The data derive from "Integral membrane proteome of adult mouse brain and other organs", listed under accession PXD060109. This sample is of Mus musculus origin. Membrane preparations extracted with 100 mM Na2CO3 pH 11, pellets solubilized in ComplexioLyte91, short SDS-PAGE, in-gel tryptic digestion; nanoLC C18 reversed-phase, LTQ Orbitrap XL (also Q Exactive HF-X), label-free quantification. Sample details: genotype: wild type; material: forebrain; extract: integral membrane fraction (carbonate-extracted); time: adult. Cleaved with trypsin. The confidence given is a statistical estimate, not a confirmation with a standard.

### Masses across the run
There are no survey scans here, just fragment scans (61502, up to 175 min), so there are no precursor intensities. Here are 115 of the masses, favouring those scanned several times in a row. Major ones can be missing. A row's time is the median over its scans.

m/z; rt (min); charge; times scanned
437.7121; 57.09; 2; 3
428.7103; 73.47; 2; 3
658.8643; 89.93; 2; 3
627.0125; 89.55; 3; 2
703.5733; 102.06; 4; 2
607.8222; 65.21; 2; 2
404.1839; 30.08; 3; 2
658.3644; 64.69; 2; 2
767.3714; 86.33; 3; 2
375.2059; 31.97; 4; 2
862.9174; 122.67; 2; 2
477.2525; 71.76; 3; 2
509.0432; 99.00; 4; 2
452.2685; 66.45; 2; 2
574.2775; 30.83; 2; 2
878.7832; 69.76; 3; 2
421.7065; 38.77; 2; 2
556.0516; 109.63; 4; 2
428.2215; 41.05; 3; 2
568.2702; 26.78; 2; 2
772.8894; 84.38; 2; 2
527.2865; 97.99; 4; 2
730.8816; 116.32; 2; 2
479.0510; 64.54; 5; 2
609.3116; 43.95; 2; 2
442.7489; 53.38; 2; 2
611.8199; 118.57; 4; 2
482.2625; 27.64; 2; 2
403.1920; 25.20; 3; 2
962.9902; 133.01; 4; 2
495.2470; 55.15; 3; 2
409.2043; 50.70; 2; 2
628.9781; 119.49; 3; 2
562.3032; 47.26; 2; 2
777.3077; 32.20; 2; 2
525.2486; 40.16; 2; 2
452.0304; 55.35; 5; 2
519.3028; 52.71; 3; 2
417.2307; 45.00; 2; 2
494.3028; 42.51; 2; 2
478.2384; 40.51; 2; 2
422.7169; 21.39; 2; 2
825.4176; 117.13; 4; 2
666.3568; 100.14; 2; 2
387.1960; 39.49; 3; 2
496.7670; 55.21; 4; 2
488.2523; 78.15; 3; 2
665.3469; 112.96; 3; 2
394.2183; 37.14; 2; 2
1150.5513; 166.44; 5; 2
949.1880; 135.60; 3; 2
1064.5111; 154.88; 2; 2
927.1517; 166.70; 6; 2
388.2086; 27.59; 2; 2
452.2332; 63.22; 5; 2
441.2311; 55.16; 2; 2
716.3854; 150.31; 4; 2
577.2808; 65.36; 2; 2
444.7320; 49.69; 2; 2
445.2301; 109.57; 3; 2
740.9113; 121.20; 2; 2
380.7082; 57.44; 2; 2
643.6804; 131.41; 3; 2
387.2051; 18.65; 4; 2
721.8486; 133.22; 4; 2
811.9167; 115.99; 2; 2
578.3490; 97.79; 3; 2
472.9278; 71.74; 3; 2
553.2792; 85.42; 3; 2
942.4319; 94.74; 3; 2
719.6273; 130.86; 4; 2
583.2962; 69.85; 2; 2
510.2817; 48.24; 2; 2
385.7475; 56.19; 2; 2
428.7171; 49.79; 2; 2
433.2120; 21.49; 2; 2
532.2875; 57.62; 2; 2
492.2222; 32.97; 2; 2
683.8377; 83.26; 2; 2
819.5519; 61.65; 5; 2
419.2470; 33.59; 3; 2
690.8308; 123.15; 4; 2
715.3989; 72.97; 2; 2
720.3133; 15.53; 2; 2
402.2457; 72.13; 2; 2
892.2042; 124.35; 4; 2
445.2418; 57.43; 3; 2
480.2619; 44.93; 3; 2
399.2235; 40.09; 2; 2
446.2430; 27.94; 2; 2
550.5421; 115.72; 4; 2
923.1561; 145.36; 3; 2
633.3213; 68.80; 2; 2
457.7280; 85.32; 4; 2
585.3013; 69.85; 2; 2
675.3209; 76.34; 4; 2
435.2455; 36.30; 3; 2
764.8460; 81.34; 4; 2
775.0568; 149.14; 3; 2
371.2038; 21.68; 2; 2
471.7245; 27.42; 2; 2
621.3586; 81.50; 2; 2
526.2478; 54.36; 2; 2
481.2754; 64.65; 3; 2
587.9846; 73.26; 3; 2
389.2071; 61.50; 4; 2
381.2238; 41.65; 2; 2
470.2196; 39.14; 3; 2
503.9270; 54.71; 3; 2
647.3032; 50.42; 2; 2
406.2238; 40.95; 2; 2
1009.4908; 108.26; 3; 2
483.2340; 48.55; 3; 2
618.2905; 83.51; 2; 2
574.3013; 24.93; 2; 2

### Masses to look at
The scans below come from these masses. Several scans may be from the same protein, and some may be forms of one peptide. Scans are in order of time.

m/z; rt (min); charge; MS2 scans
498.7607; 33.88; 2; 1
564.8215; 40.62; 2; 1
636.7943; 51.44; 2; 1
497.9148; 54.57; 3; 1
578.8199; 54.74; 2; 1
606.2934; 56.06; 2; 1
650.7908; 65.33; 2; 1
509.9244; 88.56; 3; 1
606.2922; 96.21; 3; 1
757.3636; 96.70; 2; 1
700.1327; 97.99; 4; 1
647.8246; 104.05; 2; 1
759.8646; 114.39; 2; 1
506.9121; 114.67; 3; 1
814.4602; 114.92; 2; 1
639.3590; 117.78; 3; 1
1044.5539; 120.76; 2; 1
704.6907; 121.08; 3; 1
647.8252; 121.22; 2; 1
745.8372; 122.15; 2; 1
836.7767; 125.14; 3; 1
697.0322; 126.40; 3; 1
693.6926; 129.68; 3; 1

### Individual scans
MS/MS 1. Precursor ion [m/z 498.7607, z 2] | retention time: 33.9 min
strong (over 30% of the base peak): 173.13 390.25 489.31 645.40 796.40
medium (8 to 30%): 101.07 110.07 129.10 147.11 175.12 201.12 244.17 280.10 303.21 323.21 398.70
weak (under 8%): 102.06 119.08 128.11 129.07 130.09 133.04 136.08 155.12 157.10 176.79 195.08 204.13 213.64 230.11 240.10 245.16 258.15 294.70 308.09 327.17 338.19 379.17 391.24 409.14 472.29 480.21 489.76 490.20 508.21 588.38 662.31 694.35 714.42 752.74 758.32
Candidate: TVC(+47.98)GVVSKR
Conf.: highly likely
Interpreted peaks:
173.13,a2
489.31,y4
390.25,y3
796.40,y7
645.40,y6
323.21,y6(2+)
129.10,int. GV-CO
175.12,y1
201.12,b2
398.70,y7(2+)
303.21,y2
480.21,a5
308.09,int. VC(+47.98)G
409.14,b4
294.70,y5(2+)
588.38,y5
157.10,int. GV
245.16,y4(2+)
489.76,p-H2O(2+)
472.29,y4-NH3
490.20,b5-H2O
508.21,b5

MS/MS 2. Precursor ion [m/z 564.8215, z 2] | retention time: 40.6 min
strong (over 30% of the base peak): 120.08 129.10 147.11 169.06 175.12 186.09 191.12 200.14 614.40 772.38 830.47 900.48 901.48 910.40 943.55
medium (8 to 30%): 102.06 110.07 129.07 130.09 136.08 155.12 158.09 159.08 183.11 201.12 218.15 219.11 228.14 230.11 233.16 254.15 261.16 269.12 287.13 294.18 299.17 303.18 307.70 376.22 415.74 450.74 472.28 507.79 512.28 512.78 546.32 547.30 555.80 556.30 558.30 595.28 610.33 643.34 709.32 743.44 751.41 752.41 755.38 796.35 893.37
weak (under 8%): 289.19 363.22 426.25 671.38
Candidate: GQISEPLKTR
Conf.: almost certain
Interpreted peaks:
830.47,y7
186.09,b2
614.40,y5
175.12,y1
943.55,y8
169.06,b2-NH3
743.44,y6
472.28,y8(2+)
307.70,y5(2+)
299.17,b3
158.09,a2
415.74,y7(2+)
102.06,imm(E)
363.22,y6-H2O(2+)

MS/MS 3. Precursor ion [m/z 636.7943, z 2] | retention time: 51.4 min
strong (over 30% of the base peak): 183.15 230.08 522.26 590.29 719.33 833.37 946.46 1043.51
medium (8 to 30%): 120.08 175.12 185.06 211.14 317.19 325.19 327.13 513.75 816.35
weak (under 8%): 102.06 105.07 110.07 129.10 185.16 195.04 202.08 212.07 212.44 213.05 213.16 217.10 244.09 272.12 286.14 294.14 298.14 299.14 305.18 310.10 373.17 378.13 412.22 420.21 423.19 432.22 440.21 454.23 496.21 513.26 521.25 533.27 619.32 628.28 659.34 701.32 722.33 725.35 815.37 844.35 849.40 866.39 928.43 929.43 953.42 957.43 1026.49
Candidate: DNPLNEGTDAAR
Conf.: almost certain
Interpreted peaks:
833.37,y8
590.29,y6
522.26,y10(2+)
183.15,int. PL-CO
230.08,b2
719.33,y7
1043.51,y10
946.46,y9
317.19,y3
325.19,int. NPL
211.14,int. PL
175.12,y1
816.35,y8-NH3
327.13,b3
513.75,y10-NH3(2+)
310.10,b3-NH3
412.22,a4
202.08,a2
701.32,y7-H2O
213.05,b2-NH3
212.07,b2-H2O
454.23,int. PLNE
432.22,y4
299.14,a3
815.37,y8-H2O
513.26,y10-H2O(2+)
533.27,y5
244.09,int. NE
929.43,y9-NH3
628.28,p-NH3(2+)
440.21,b4
102.06,imm(E)
1026.49,y10-NH3
423.19,b4-NH3

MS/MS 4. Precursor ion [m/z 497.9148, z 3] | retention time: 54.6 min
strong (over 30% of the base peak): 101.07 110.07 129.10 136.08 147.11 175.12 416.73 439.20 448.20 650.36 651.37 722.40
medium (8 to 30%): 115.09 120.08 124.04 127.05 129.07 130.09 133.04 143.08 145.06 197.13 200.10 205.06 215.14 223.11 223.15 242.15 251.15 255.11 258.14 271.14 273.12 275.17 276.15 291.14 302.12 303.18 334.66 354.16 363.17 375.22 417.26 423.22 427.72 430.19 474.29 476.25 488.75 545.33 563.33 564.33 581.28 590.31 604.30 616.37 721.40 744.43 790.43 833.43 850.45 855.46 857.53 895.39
Candidate: AAQLC(+57.02)GAGM(+15.99)AAVVEK
Conf.: highly likely
Interpreted peaks:
101.07,imm(Q)
129.10,y1-H2O
147.11,y1
616.37,y6
115.09,a2
375.22,y3
143.08,b2
545.33,y5
130.09,y1-NH3
276.15,y2
271.14,b3
258.14,y2-H2O
474.29,y4
133.04,imm(C(cam))
Probably co-isolated: GSQASFLQR/2 at m/z 497.26, with b2 145.06, y1 175.12, b3 273.12, y2 303.18, y4 563.33, y5 650.36, y6 721.40

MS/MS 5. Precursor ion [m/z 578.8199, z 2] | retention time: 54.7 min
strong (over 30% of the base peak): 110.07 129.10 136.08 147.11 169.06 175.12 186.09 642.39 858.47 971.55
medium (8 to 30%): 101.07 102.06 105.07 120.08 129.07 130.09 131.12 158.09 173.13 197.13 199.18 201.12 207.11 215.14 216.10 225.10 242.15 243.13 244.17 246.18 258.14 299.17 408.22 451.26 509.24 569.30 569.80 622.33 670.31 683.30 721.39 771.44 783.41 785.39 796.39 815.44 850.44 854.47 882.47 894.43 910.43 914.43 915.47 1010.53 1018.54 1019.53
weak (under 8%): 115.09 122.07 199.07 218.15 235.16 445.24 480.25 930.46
Relative to scan 2, this peptide measures about 28.00 Da heavier. The peaks in common include that scan's b2, b3 and y1. Moved by the same mass: scan 2's y5 to 642.39, y6 to 771.44, y7 to 858.47, y8 to 971.55.
Candidate: GQISEPLK(+27.99)TR
Conf.: more likely than not
Other possibilities: GQISEPLKT(+27.99)R, less likely
Positional isomers that this scan does not fully resolve.
Interpreted peaks, taking the likeliest candidate:
642.39,y5
186.09,b2
858.47,y7
971.55,y8
175.12,y1
169.06,b2-NH3
771.44,y6
102.06,imm(E)
101.07,imm(Q)
299.17,b3
158.09,a2

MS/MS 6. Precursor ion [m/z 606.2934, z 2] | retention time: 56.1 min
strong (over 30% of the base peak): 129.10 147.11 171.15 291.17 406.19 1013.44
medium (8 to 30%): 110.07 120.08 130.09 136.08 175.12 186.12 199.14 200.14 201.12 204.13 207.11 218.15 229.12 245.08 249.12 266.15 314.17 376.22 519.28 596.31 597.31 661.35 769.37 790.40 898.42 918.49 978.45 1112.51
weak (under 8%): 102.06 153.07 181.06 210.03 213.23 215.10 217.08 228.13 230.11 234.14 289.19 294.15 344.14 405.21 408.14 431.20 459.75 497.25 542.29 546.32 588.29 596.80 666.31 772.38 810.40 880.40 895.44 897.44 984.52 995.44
Candidate: VVDEYSLN(+0.98)SGK
Conf.: almost certain
Interpreted peaks:
171.15,a2
129.10,y1-H2O
1013.44,y9
291.17,y3
406.19,y4
147.11,y1
199.14,b2
136.08,imm(Y)
769.37,y7
898.42,y8
229.12,int. LN(+0.98)
245.08,int. DE
130.09,y1-NH3
314.17,b3
519.28,y5
1112.51,y10
204.13,y2
186.12,y2-H2O
201.12,int. SL
408.14,int. DEY
995.44,y9-H2O
217.08,int. DE-CO
102.06,imm(E)
880.40,y8-H2O
344.14,int. VDE
215.10,int. VD

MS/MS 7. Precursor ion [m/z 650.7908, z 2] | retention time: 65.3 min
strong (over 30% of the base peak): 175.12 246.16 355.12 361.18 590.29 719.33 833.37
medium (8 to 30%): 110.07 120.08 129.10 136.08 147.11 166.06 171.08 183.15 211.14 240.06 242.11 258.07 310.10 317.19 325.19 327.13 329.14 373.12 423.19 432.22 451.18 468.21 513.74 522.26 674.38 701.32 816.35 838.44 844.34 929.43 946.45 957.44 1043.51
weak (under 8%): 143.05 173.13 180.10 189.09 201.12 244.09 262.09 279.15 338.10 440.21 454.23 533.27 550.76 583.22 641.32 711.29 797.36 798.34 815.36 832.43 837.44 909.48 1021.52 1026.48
Against scan 3, this peptide measures about 27.99 Da heavier. Recurring here: scan 3's y4, y5, y6, y7, y8, y9, y10 and y10(2+). Moved by the same mass: scan 3's b2 to 258.07, b3 to 355.12, b4 to 468.21.
Candidate: (+27.99)-DNPLNEGTDAAR
Conf.: highly likely
Interpreted peaks:
833.37,y8
590.29,y6
355.12,b3
175.12,y1
719.33,y7
246.16,y2
317.19,y3
327.13,a3
183.15,int. PL-CO
946.45,y9
816.35,y8-NH3
522.26,y10(2+)
432.22,y4
325.19,int. NPL
1043.51,y10
258.07,b2
701.32,y7-H2O
513.74,y10-NH3(2+)
929.43,y9-NH3
240.06,b2-H2O
211.14,int. PL
468.21,b4
451.18,b4-NH3
338.10,b3-NH3
244.09,int. NE
533.27,y5
815.36,y8-H2O
1026.48,y10-NH3
440.21,a4
454.23,int. PLNE
711.29,b6

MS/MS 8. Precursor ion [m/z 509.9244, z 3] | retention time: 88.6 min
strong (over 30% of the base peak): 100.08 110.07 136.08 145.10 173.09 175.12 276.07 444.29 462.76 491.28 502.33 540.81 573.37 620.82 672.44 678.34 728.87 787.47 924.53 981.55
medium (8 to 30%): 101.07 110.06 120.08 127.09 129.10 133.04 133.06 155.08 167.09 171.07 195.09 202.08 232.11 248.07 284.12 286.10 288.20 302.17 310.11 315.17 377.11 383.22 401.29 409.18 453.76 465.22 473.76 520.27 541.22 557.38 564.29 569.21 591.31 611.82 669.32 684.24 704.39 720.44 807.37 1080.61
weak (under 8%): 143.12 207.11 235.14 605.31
Candidate: ATDC(+57.02)VGHDVATLLR
Conf.: almost certain
Interpreted peaks:
678.34,y12(2+)
787.47,y7
981.55,y9
145.10,a2
573.37,y5
491.28,y9(2+)
620.82,y11(2+)
462.76,y8(2+)
672.44,y6
175.12,y1
173.09,b2
110.07,imm(H)
276.07,int. DC(+57.02)
728.87,y13(2+)
502.33,y4
924.53,y8
540.81,y10(2+)
155.08,b2-H2O
195.09,int. GH
1080.61,y10
611.82,y11-H2O(2+)
133.04,imm(C(cam))
401.29,y3
669.32,y12-H2O(2+)
409.18,int. VGHD
310.11,int. GHD
377.11,int. TDC(+57.02)
167.09,int. GH-CO
288.20,y2
248.07,int. DC(+57.02)-CO
453.76,y8-H2O(2+)

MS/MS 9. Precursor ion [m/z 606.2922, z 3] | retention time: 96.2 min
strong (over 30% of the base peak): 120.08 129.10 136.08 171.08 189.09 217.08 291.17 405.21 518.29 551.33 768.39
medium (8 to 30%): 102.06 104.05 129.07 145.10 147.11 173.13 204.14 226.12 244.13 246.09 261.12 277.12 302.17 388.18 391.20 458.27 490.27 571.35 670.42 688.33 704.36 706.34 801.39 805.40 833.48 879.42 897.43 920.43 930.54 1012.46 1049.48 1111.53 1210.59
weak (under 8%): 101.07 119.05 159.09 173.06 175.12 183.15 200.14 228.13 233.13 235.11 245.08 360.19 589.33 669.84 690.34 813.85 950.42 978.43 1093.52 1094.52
Relative to scan 6, the neutral mass is about 605.28 Da heavier. The peaks in common include scan 6's y1, y2 and y3.
Candidate: TDFDKVVDEYSLNSGK
Conf.: almost certain
Interpreted peaks:
136.08,imm(Y)
129.10,y1-H2O
217.08,b2
405.21,y4
189.09,a2
120.08,imm(F)
768.39,y7
291.17,y3
518.29,y5
1111.53,y10
1012.46,y9
490.27,int. FDKV
706.34,b6
244.13,int. DK
897.43,y8
204.14,y2
391.20,int. FDK
1210.59,y11
388.18,y4-NH3
688.33,b6-H2O
102.06,imm(E)
1049.48,b9
805.40,b7
920.43,b8
879.42,y8-H2O
147.11,y1
228.13,int. LN
200.14,int. LN-CO
245.08,int. DE
669.84,y12(2+)
1094.52,y10-H2O M+1
1093.52,y10-H2O

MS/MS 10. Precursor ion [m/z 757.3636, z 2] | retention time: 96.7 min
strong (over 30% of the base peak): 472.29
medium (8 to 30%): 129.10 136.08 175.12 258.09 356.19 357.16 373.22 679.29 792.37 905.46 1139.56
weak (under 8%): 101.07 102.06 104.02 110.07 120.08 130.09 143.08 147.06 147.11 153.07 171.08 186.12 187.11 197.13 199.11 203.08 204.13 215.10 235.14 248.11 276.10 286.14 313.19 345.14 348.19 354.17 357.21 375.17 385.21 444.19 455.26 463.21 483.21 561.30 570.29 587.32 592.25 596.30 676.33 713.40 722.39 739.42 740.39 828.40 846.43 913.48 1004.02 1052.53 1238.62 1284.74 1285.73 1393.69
Candidate: C(+71.04)TVSFLLSEDGSGK
Conf.: more likely than not
Interpreted peaks:
1139.56,y11
792.37,y8
679.29,y7
905.46,y9
258.09,b2-H2O
129.10,y1-H2O
357.16,b3-H2O
348.19,y4
276.10,b2
1238.62,y12
1052.53,y10
248.11,a2
147.06,a1
120.08,imm(F)
375.17,b3
463.21,y5
147.11,y1
592.25,y6
187.11,y2-NH3
186.12,y2-H2O
204.13,y2
444.19,b4-H2O
102.06,imm(E)
130.09,y1-NH3

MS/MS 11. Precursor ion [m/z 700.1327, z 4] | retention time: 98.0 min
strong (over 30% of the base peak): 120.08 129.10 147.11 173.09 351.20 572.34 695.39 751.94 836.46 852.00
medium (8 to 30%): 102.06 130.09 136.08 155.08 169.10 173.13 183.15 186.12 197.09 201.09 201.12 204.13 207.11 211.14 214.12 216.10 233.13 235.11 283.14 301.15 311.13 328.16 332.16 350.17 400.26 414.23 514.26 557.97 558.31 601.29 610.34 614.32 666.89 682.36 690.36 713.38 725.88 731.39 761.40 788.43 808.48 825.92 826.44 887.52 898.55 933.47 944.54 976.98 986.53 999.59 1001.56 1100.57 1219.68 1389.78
Candidate: no reliable match
Some peaks fit a peptide that may have been co-isolated: VNNASLIGLGYTQTLRPGVK/3 at m/z 701.06, with y1 147.11, b2 214.12, b3 328.16, y4 400.26, y9 999.59, y11 1219.68, y13 1389.78

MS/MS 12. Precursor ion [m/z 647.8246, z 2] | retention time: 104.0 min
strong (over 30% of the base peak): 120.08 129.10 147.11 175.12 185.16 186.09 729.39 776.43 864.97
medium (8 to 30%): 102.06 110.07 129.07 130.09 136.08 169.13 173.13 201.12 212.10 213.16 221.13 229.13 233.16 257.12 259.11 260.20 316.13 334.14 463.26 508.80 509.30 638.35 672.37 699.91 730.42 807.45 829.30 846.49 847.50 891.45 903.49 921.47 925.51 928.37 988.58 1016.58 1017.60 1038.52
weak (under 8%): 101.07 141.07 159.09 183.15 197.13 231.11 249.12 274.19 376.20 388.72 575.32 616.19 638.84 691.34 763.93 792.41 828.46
Candidate: AGGAFDPYT(+27.99)LVR
Conf.: highly likely
Interpreted peaks:
776.43,y6
120.08,imm(F)
186.09,b3
175.12,y1
891.45,y7
334.14,int. AFD
136.08,imm(Y)
1038.52,y8
229.13,a4
257.12,b4
129.07,b2
101.07,a2
388.72,y6(2+)
274.19,y2

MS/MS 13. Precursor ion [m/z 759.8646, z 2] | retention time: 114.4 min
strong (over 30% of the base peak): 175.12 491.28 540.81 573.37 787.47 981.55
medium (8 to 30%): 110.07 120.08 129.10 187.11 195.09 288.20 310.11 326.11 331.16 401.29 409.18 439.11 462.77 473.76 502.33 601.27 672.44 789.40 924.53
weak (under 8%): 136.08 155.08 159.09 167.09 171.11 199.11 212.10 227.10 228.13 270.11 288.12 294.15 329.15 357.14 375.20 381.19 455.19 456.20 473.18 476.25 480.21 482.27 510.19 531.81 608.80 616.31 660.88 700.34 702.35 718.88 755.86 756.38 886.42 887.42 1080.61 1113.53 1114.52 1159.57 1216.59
Relative to scan 8, the neutral mass is about 9.04 Da lighter. Recurring here: that scan's y6, y7, y8, y8(2+), y9, y9(2+), y10 and y10(2+). Shifted by that mass, divided by the ion's charge: scan 8's y11(2+) to 616.31.
Candidate: ATDC(+47.98)VGHDVATLLR
Conf.: highly likely
Interpreted peaks:
491.28,y9(2+)
981.55,y9
540.81,y10(2+)
175.12,y1
573.37,y5
787.47,y7
462.77,y8(2+)
502.33,y4
672.44,y6
288.20,y2
401.29,y3
195.09,int. GH
409.18,int. VGHD
439.11,b4
310.11,int. GHD
110.07,imm(H)
924.53,y8
288.12,b3
616.31,y11(2+)
482.27,y9-H2O(2+)
171.11,int. VA
531.81,y10-H2O(2+)
155.08,b2-H2O
167.09,int. GH-CO
270.11,b3-H2O
1080.61,y10
294.15,int. VGH

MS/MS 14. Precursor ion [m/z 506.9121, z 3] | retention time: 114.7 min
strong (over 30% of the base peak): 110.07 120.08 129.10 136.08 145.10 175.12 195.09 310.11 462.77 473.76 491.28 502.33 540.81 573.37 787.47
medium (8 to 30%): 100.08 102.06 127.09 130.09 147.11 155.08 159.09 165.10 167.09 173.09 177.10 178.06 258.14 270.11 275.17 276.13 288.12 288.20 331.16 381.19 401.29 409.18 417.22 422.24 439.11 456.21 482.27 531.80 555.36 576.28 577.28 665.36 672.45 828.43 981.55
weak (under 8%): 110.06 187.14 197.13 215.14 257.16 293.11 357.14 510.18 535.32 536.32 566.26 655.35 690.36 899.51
The same neutral mass as scan 13, at another charge and at about the same time. Shared peaks include that scan's y4, y5, y6, y7, y8(2+), y9, y9(2+) and y10(2+).
Candidate: ATDC(+47.98)VGHDVATLLR
Conf.: highly likely
Interpreted peaks:
491.28,y9(2+)
573.37,y5
787.47,y7
195.09,int. GH
502.33,y4
540.81,y10(2+)
310.11,int. GHD
462.77,y8(2+)
175.12,y1
145.10,a2
110.07,imm(H)
672.45,y6
173.09,b2
288.12,b3
401.29,y3
409.18,int. VGHD
482.27,y9-H2O(2+)
167.09,int. GH-CO
288.20,y2
439.11,b4
270.11,b3-H2O
531.80,y10-H2O(2+)
155.08,b2-H2O
555.36,y5-H2O
981.55,y9
187.14,int. TL-CO
215.14,int. TL
197.13,int. TL-H2O

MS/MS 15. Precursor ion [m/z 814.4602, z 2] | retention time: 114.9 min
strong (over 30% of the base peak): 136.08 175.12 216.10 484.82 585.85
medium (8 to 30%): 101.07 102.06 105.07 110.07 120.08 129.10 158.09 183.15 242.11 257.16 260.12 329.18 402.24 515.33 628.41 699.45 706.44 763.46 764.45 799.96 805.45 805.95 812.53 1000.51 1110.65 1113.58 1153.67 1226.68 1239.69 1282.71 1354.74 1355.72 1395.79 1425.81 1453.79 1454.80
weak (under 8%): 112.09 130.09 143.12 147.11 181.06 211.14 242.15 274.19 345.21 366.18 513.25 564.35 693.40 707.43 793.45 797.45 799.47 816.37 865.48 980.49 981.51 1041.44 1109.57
Candidate: SQIESDRLALLQVR
Conf.: almost certain
Interpreted peaks:
484.82,y8(2+)
175.12,y1
216.10,b2
585.85,y10(2+)
805.95,p-NH3(2+)
699.45,y6
805.45,p-H2O(2+)
812.53,y7
1282.71,y11-NH3
1153.67,y10-NH3
1226.68,b11
329.18,b3
1113.58,b10
1425.81,a13
101.07,imm(Q)
1454.80,b13 M+1
1354.74,b12
1395.79,y12-NH3
1453.79,b13
257.16,y2-NH3
402.24,y3
515.33,y4
158.09,y1-NH3
628.41,y5
102.06,imm(E)
1000.51,b9
274.19,y2
242.15,int. QI
112.09,imm(R-NH3)

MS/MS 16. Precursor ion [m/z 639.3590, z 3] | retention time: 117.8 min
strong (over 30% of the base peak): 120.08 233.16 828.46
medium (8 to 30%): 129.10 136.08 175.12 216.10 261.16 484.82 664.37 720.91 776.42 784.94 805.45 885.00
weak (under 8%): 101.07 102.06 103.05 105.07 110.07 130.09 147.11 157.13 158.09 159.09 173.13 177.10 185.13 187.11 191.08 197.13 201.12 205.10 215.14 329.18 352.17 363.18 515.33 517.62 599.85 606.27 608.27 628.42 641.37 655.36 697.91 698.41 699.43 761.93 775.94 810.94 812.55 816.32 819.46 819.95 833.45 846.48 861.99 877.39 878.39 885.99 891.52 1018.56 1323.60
Relative to scan 15, the neutral mass is about 288.15 Da heavier. The peaks in common include scan 15's y1, y4, y5 and y8(2+).
Candidate: FLSQIES(+27.99)DRLALLQVR
Conf.: highly likely
Interpreted peaks:
828.46,y14(2+)
120.08,imm(F)
233.16,a2
720.91,y12(2+)
261.16,b2
664.37,y11(2+)
784.94,y13(2+)
175.12,y1
484.82,y8(2+)
216.10,int. SQ
885.00,y15(2+)
776.42,y13-NH3(2+)
599.85,y10(2+)
201.12,int. LS
819.95,y14-NH3(2+)
102.06,imm(E)
101.07,imm(Q)
515.33,y4
157.13,int. LA-CO
158.09,y1-NH3
655.36,y11-H2O(2+)
185.13,int. LA
628.42,y5
775.94,y13-H2O(2+)
329.18,int. LSQ
173.13,int. LS-CO

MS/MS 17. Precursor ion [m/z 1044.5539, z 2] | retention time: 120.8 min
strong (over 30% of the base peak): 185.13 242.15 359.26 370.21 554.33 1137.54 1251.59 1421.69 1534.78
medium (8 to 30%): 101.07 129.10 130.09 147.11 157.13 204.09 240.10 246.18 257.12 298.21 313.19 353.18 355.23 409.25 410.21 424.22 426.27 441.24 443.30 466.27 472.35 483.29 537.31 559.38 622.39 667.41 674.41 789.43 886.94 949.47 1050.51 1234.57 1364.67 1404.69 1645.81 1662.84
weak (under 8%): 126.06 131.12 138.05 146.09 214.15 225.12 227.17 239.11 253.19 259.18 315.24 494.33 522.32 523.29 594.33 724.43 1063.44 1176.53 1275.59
Candidate: AILQQLGLNSTC(+57.02)DDSILVK
Conf.: almost certain
Interpreted peaks:
1421.69,y13
242.15,int. LQ
1251.59,y11
185.13,b2
1534.78,y14
370.21,int. LQQ
1137.54,y10
359.26,y3
554.33,b5
298.21,b3
157.13,a2
257.12,int. QQ
147.11,y1
426.27,b4
1364.67,y12
559.38,y5
667.41,b6
246.18,y2
1050.51,y9
949.47,y8
674.41,y6
1645.81,y15-NH3
537.31,b5-NH3
1662.84,y15
130.09,y1-NH3
483.29,int. ILQQ
409.25,b4-NH3
129.10,y1-H2O
101.07,imm(Q)
355.23,int. ILQ
472.35,y4
789.43,y7
886.94,y16-H2O(2+)
724.43,b7
227.17,int. IL
214.15,int. LQ-CO

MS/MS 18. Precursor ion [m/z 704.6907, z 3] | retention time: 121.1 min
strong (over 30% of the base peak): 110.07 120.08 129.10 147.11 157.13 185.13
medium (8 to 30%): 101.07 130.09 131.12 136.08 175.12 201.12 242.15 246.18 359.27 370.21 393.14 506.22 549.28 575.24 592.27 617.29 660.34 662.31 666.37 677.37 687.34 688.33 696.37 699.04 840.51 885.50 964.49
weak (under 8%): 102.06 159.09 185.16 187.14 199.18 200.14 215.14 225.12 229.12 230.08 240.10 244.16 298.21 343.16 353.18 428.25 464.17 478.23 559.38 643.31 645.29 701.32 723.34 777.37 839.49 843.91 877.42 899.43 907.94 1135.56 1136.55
Candidate: AILQQLGLNSTC(+57.02)DDSILVK and an aluminium ion in place of three protons (+23.958 Da), position not fixed by the fragments
Conf.: about even
Interpreted peaks:
157.13,a2
185.13,b2
147.11,y1
129.10,y1-H2O
130.09,y1-NH3
246.18,y2
359.27,y3
964.49,y17(2+)
101.07,imm(Q)
370.21,int. LQQ
298.21,b3
899.43,y16-NH3(2+)
723.34,y13(2+)
843.91,y15(2+)
907.94,y16(2+)
559.38,y5
643.31,y17(3+)

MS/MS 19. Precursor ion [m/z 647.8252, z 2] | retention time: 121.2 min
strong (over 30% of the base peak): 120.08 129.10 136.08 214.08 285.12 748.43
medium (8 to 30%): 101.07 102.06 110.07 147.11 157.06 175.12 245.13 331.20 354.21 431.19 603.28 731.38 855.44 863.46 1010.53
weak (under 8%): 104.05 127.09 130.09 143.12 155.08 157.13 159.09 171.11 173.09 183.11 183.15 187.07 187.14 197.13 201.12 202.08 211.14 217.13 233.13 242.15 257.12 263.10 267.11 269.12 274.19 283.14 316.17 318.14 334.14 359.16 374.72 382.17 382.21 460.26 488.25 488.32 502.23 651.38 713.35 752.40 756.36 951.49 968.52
Candidate: (+27.99)-AGGAFDPYTLVR
Conf.: highly likely
Interpreted peaks:
748.43,y6
214.08,b3
136.08,imm(Y)
120.08,imm(F)
285.12,b4
175.12,y1
157.06,b2
863.46,y7
1010.53,y8
374.72,y6(2+)
334.14,int. AFD
651.38,y5
488.32,y4
267.11,b4-H2O
263.10,int. FD
274.19,y2
257.12,a4

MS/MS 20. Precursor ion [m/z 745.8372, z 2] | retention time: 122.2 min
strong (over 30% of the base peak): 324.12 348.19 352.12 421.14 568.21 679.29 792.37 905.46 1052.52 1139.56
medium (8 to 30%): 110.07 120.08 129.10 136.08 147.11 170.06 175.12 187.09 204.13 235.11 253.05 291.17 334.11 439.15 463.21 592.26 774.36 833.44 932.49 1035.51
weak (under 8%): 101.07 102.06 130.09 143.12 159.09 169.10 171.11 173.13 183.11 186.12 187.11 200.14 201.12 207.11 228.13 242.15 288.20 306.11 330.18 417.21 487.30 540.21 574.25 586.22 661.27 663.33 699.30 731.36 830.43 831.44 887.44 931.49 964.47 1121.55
Candidate: C(+47.98)TVSFLLSEDGSGK
Conf.: highly likely
Interpreted peaks:
679.29,y7
421.14,b4-H2O
792.37,y8
905.46,y9
348.19,y4
352.12,b3
324.12,a3
1139.56,y11
568.21,b5-H2O
1052.52,y10
120.08,imm(F)
463.21,y5
129.10,y1-H2O
439.15,b4
592.26,y6
204.13,y2
334.11,b3-H2O
147.11,y1
253.05,b2
235.11,int. SF
291.17,y3
774.36,y8-H2O
201.12,int. TV
130.09,y1-NH3
207.11,int. SF-CO
102.06,imm(E)
586.22,b5
661.27,y7-H2O
173.13,int. TV-CO
699.30,b6
1121.55,y11-H2O
574.25,y6-H2O
186.12,y2-H2O
330.18,y4-H2O
187.11,y2-NH3
183.11,int. TV-H2O

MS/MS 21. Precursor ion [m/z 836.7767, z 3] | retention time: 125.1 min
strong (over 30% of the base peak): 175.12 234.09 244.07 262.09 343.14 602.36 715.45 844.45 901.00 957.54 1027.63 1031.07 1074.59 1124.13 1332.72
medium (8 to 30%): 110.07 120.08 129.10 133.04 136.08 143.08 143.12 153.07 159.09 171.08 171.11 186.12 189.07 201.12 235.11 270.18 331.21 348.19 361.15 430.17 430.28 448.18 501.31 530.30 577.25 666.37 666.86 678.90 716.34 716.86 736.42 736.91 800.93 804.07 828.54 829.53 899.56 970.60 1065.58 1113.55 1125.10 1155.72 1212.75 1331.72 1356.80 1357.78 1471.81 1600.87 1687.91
Candidate: C(+57.02)TVSFLLSEDGSGKGAALITAVGVR
Conf.: almost certain
Interpreted peaks:
1074.59,y22(2+)
1027.63,y11
244.07,b2-H2O
901.00,y19(2+)
957.54,y20(2+)
262.09,b2
343.14,b3-H2O
844.45,y18(2+)
234.09,a2
1124.13,y23(2+)
602.36,y6
1031.07,y21(2+)
715.45,y7
175.12,y1
899.56,y9
133.04,a1
120.08,imm(F)
348.19,int. SFL
828.54,y8
361.15,b3
1212.75,y13
430.17,b4-H2O
678.90,y15(2+)
800.93,y17(2+)
235.11,int. SF
736.42,y16(2+)
1687.91,y18
1356.80,y15
331.21,y3
970.60,y10
501.31,y5
171.11,int. AV
143.12,int. AV-CO
1065.58,y22-H2O(2+)
186.12,int. GK
1471.81,y16
448.18,b4
577.25,b5-H2O
1600.87,y17
430.28,y4
201.12,int. TV
1155.72,y12
143.08,int. AA

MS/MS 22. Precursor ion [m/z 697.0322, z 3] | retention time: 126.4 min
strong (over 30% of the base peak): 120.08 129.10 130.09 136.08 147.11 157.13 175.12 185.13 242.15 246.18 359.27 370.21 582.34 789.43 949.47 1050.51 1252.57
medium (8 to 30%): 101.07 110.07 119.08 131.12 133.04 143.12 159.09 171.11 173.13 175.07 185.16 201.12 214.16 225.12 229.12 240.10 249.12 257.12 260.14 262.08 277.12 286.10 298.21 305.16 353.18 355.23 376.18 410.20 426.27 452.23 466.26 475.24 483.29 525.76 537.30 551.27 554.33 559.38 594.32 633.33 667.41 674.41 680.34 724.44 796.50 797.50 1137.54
Compared with scan 17, this peptide measures about 0.98 Da heavier. The peaks in common include that scan's y2, y3, y5, y6, y7, y8, y9 and y10. Moved by the same mass: that scan's y11 to 1252.57.
Candidate: AILQQLGLN(+0.98)STC(+57.02)DDSILVK
Conf.: almost certain
Interpreted peaks:
157.13,a2
185.13,b2
147.11,y1
949.47,y8
242.15,int. LQ
789.43,y7
1050.51,y9
129.10,y1-H2O
359.27,y3
246.18,y2
370.21,int. LQQ
1252.57,y11
130.09,y1-NH3
559.38,y5
143.12,int. LG-CO
133.04,imm(C(cam))
554.33,b5
674.41,y6
171.11,int. LG
298.21,b3
257.12,int. QQ
426.27,b4
475.24,y8(2+)
101.07,imm(Q)
724.44,b7
667.41,b6
525.76,y9(2+)
201.12,int. SI
229.12,int. LN(+0.98)
537.30,b5-NH3
483.29,int. ILQQ
214.16,int. LQ-CO
355.23,int. ILQ
173.13,int. SI-CO
262.08,int. TC(+57.02)
1137.54,y10

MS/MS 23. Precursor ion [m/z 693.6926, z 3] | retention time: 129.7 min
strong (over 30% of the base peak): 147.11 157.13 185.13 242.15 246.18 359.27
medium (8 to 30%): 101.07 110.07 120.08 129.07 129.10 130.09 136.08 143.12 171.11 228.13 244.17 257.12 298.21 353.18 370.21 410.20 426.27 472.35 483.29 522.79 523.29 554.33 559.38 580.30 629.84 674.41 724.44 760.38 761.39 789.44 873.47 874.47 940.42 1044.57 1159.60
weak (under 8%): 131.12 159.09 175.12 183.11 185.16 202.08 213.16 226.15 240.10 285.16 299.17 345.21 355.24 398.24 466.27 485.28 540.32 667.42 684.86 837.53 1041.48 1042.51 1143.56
Relative to scan 17, this peptide measures about 9.04 Da lighter. The peaks in common include that scan's b7, y1, y2, y3, y4, y5, y6 and y7. Moved by the same mass: that scan's y8 to 940.42, y9 to 1041.48.
Candidate: AILQQLGLNSTC(+47.98)DDSILVK
Conf.: highly likely
Interpreted peaks:
359.27,y3
157.13,a2
147.11,y1
185.13,b2
246.18,y2
242.15,int. LQ
129.10,y1-H2O
130.09,y1-NH3
674.41,y6
789.44,y7
472.35,y4
559.38,y5
370.21,int. LQQ
101.07,imm(Q)
143.12,int. LG-CO
257.12,int. QQ
554.33,b5
298.21,b3
171.11,int. LG
724.44,b7
940.42,y8
228.13,int. LN
483.29,int. ILQQ
426.27,b4
185.16,int. LV-CO
202.08,int. NS
837.53,b8
1041.48,y9
285.16,int. GLN
213.16,int. LV
355.24,int. ILQ
398.24,int. LGLN

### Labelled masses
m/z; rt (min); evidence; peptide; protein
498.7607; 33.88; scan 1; TVC(+47.98)GVVSKR; Hk1
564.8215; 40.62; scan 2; GQISEPLKTR; Hk1
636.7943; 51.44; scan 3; DNPLNEGTDAAR; Syngr1
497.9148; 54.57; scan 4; AAQLC(+57.02)GAGM(+15.99)AAVVEK; Hk1
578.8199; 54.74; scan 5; GQISEPLK(+27.99)TR (site uncertain); Hk1
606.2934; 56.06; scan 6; VVDEYSLN(+0.98)SGK; Hk1
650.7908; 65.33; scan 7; (+27.99)-DNPLNEGTDAAR; Syngr1
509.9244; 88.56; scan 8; ATDC(+57.02)VGHDVATLLR; Hk1
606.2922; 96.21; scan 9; TDFDKVVDEYSLNSGK; Hk1
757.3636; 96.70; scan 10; C(+71.04)TVSFLLSEDGSGK (uncertain); Hk1, if the peptide is right
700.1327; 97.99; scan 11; unknown; -
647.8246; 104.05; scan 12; AGGAFDPYT(+27.99)LVR; Syngr1
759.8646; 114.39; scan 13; ATDC(+47.98)VGHDVATLLR; Hk1
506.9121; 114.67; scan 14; ATDC(+47.98)VGHDVATLLR; Hk1
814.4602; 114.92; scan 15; SQIESDRLALLQVR; Hk1 (or a close relative)
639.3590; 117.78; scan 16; FLSQIES(+27.99)DRLALLQVR; Hk1 (or a close relative)
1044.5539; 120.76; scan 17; AILQQLGLNSTC(+57.02)DDSILVK; Hk1
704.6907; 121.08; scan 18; AILQQLGLNSTC(+57.02)DDSILVK with an aluminium ion in place of three protons (+23.958 Da); the site is not settled (only a guess); Hk1, if the peptide is right
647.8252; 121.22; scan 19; (+27.99)-AGGAFDPYTLVR; Syngr1
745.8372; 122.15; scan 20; C(+47.98)TVSFLLSEDGSGK; Hk1
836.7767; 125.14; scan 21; C(+57.02)TVSFLLSEDGSGKGAALITAVGVR; Hk1
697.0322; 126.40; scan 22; AILQQLGLN(+0.98)STC(+57.02)DDSILVK; Hk1
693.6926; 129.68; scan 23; AILQQLGLNSTC(+47.98)DDSILVK; Hk1

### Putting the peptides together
- Scans 1, 2, 4, 5, 6, 8, 9, 13, 14, 15, 16, 17, 20, 21, 22 and 23: 11 peptides of Hexokinase-1 (Hk1, P17710). These scans cover residues 681-694, 779-794, 826-835, 842-900 and 942-966 of its 974 residues. 2 of the peptides could also come from a close relative. Scans 10 and 18 may belong here too.
- Scans 3, 7, 12 and 19: 2 peptides of Synaptogyrin-1 (Syngr1, O55100). These scans cover residues 11-22 and 137-148 of its 234 residues.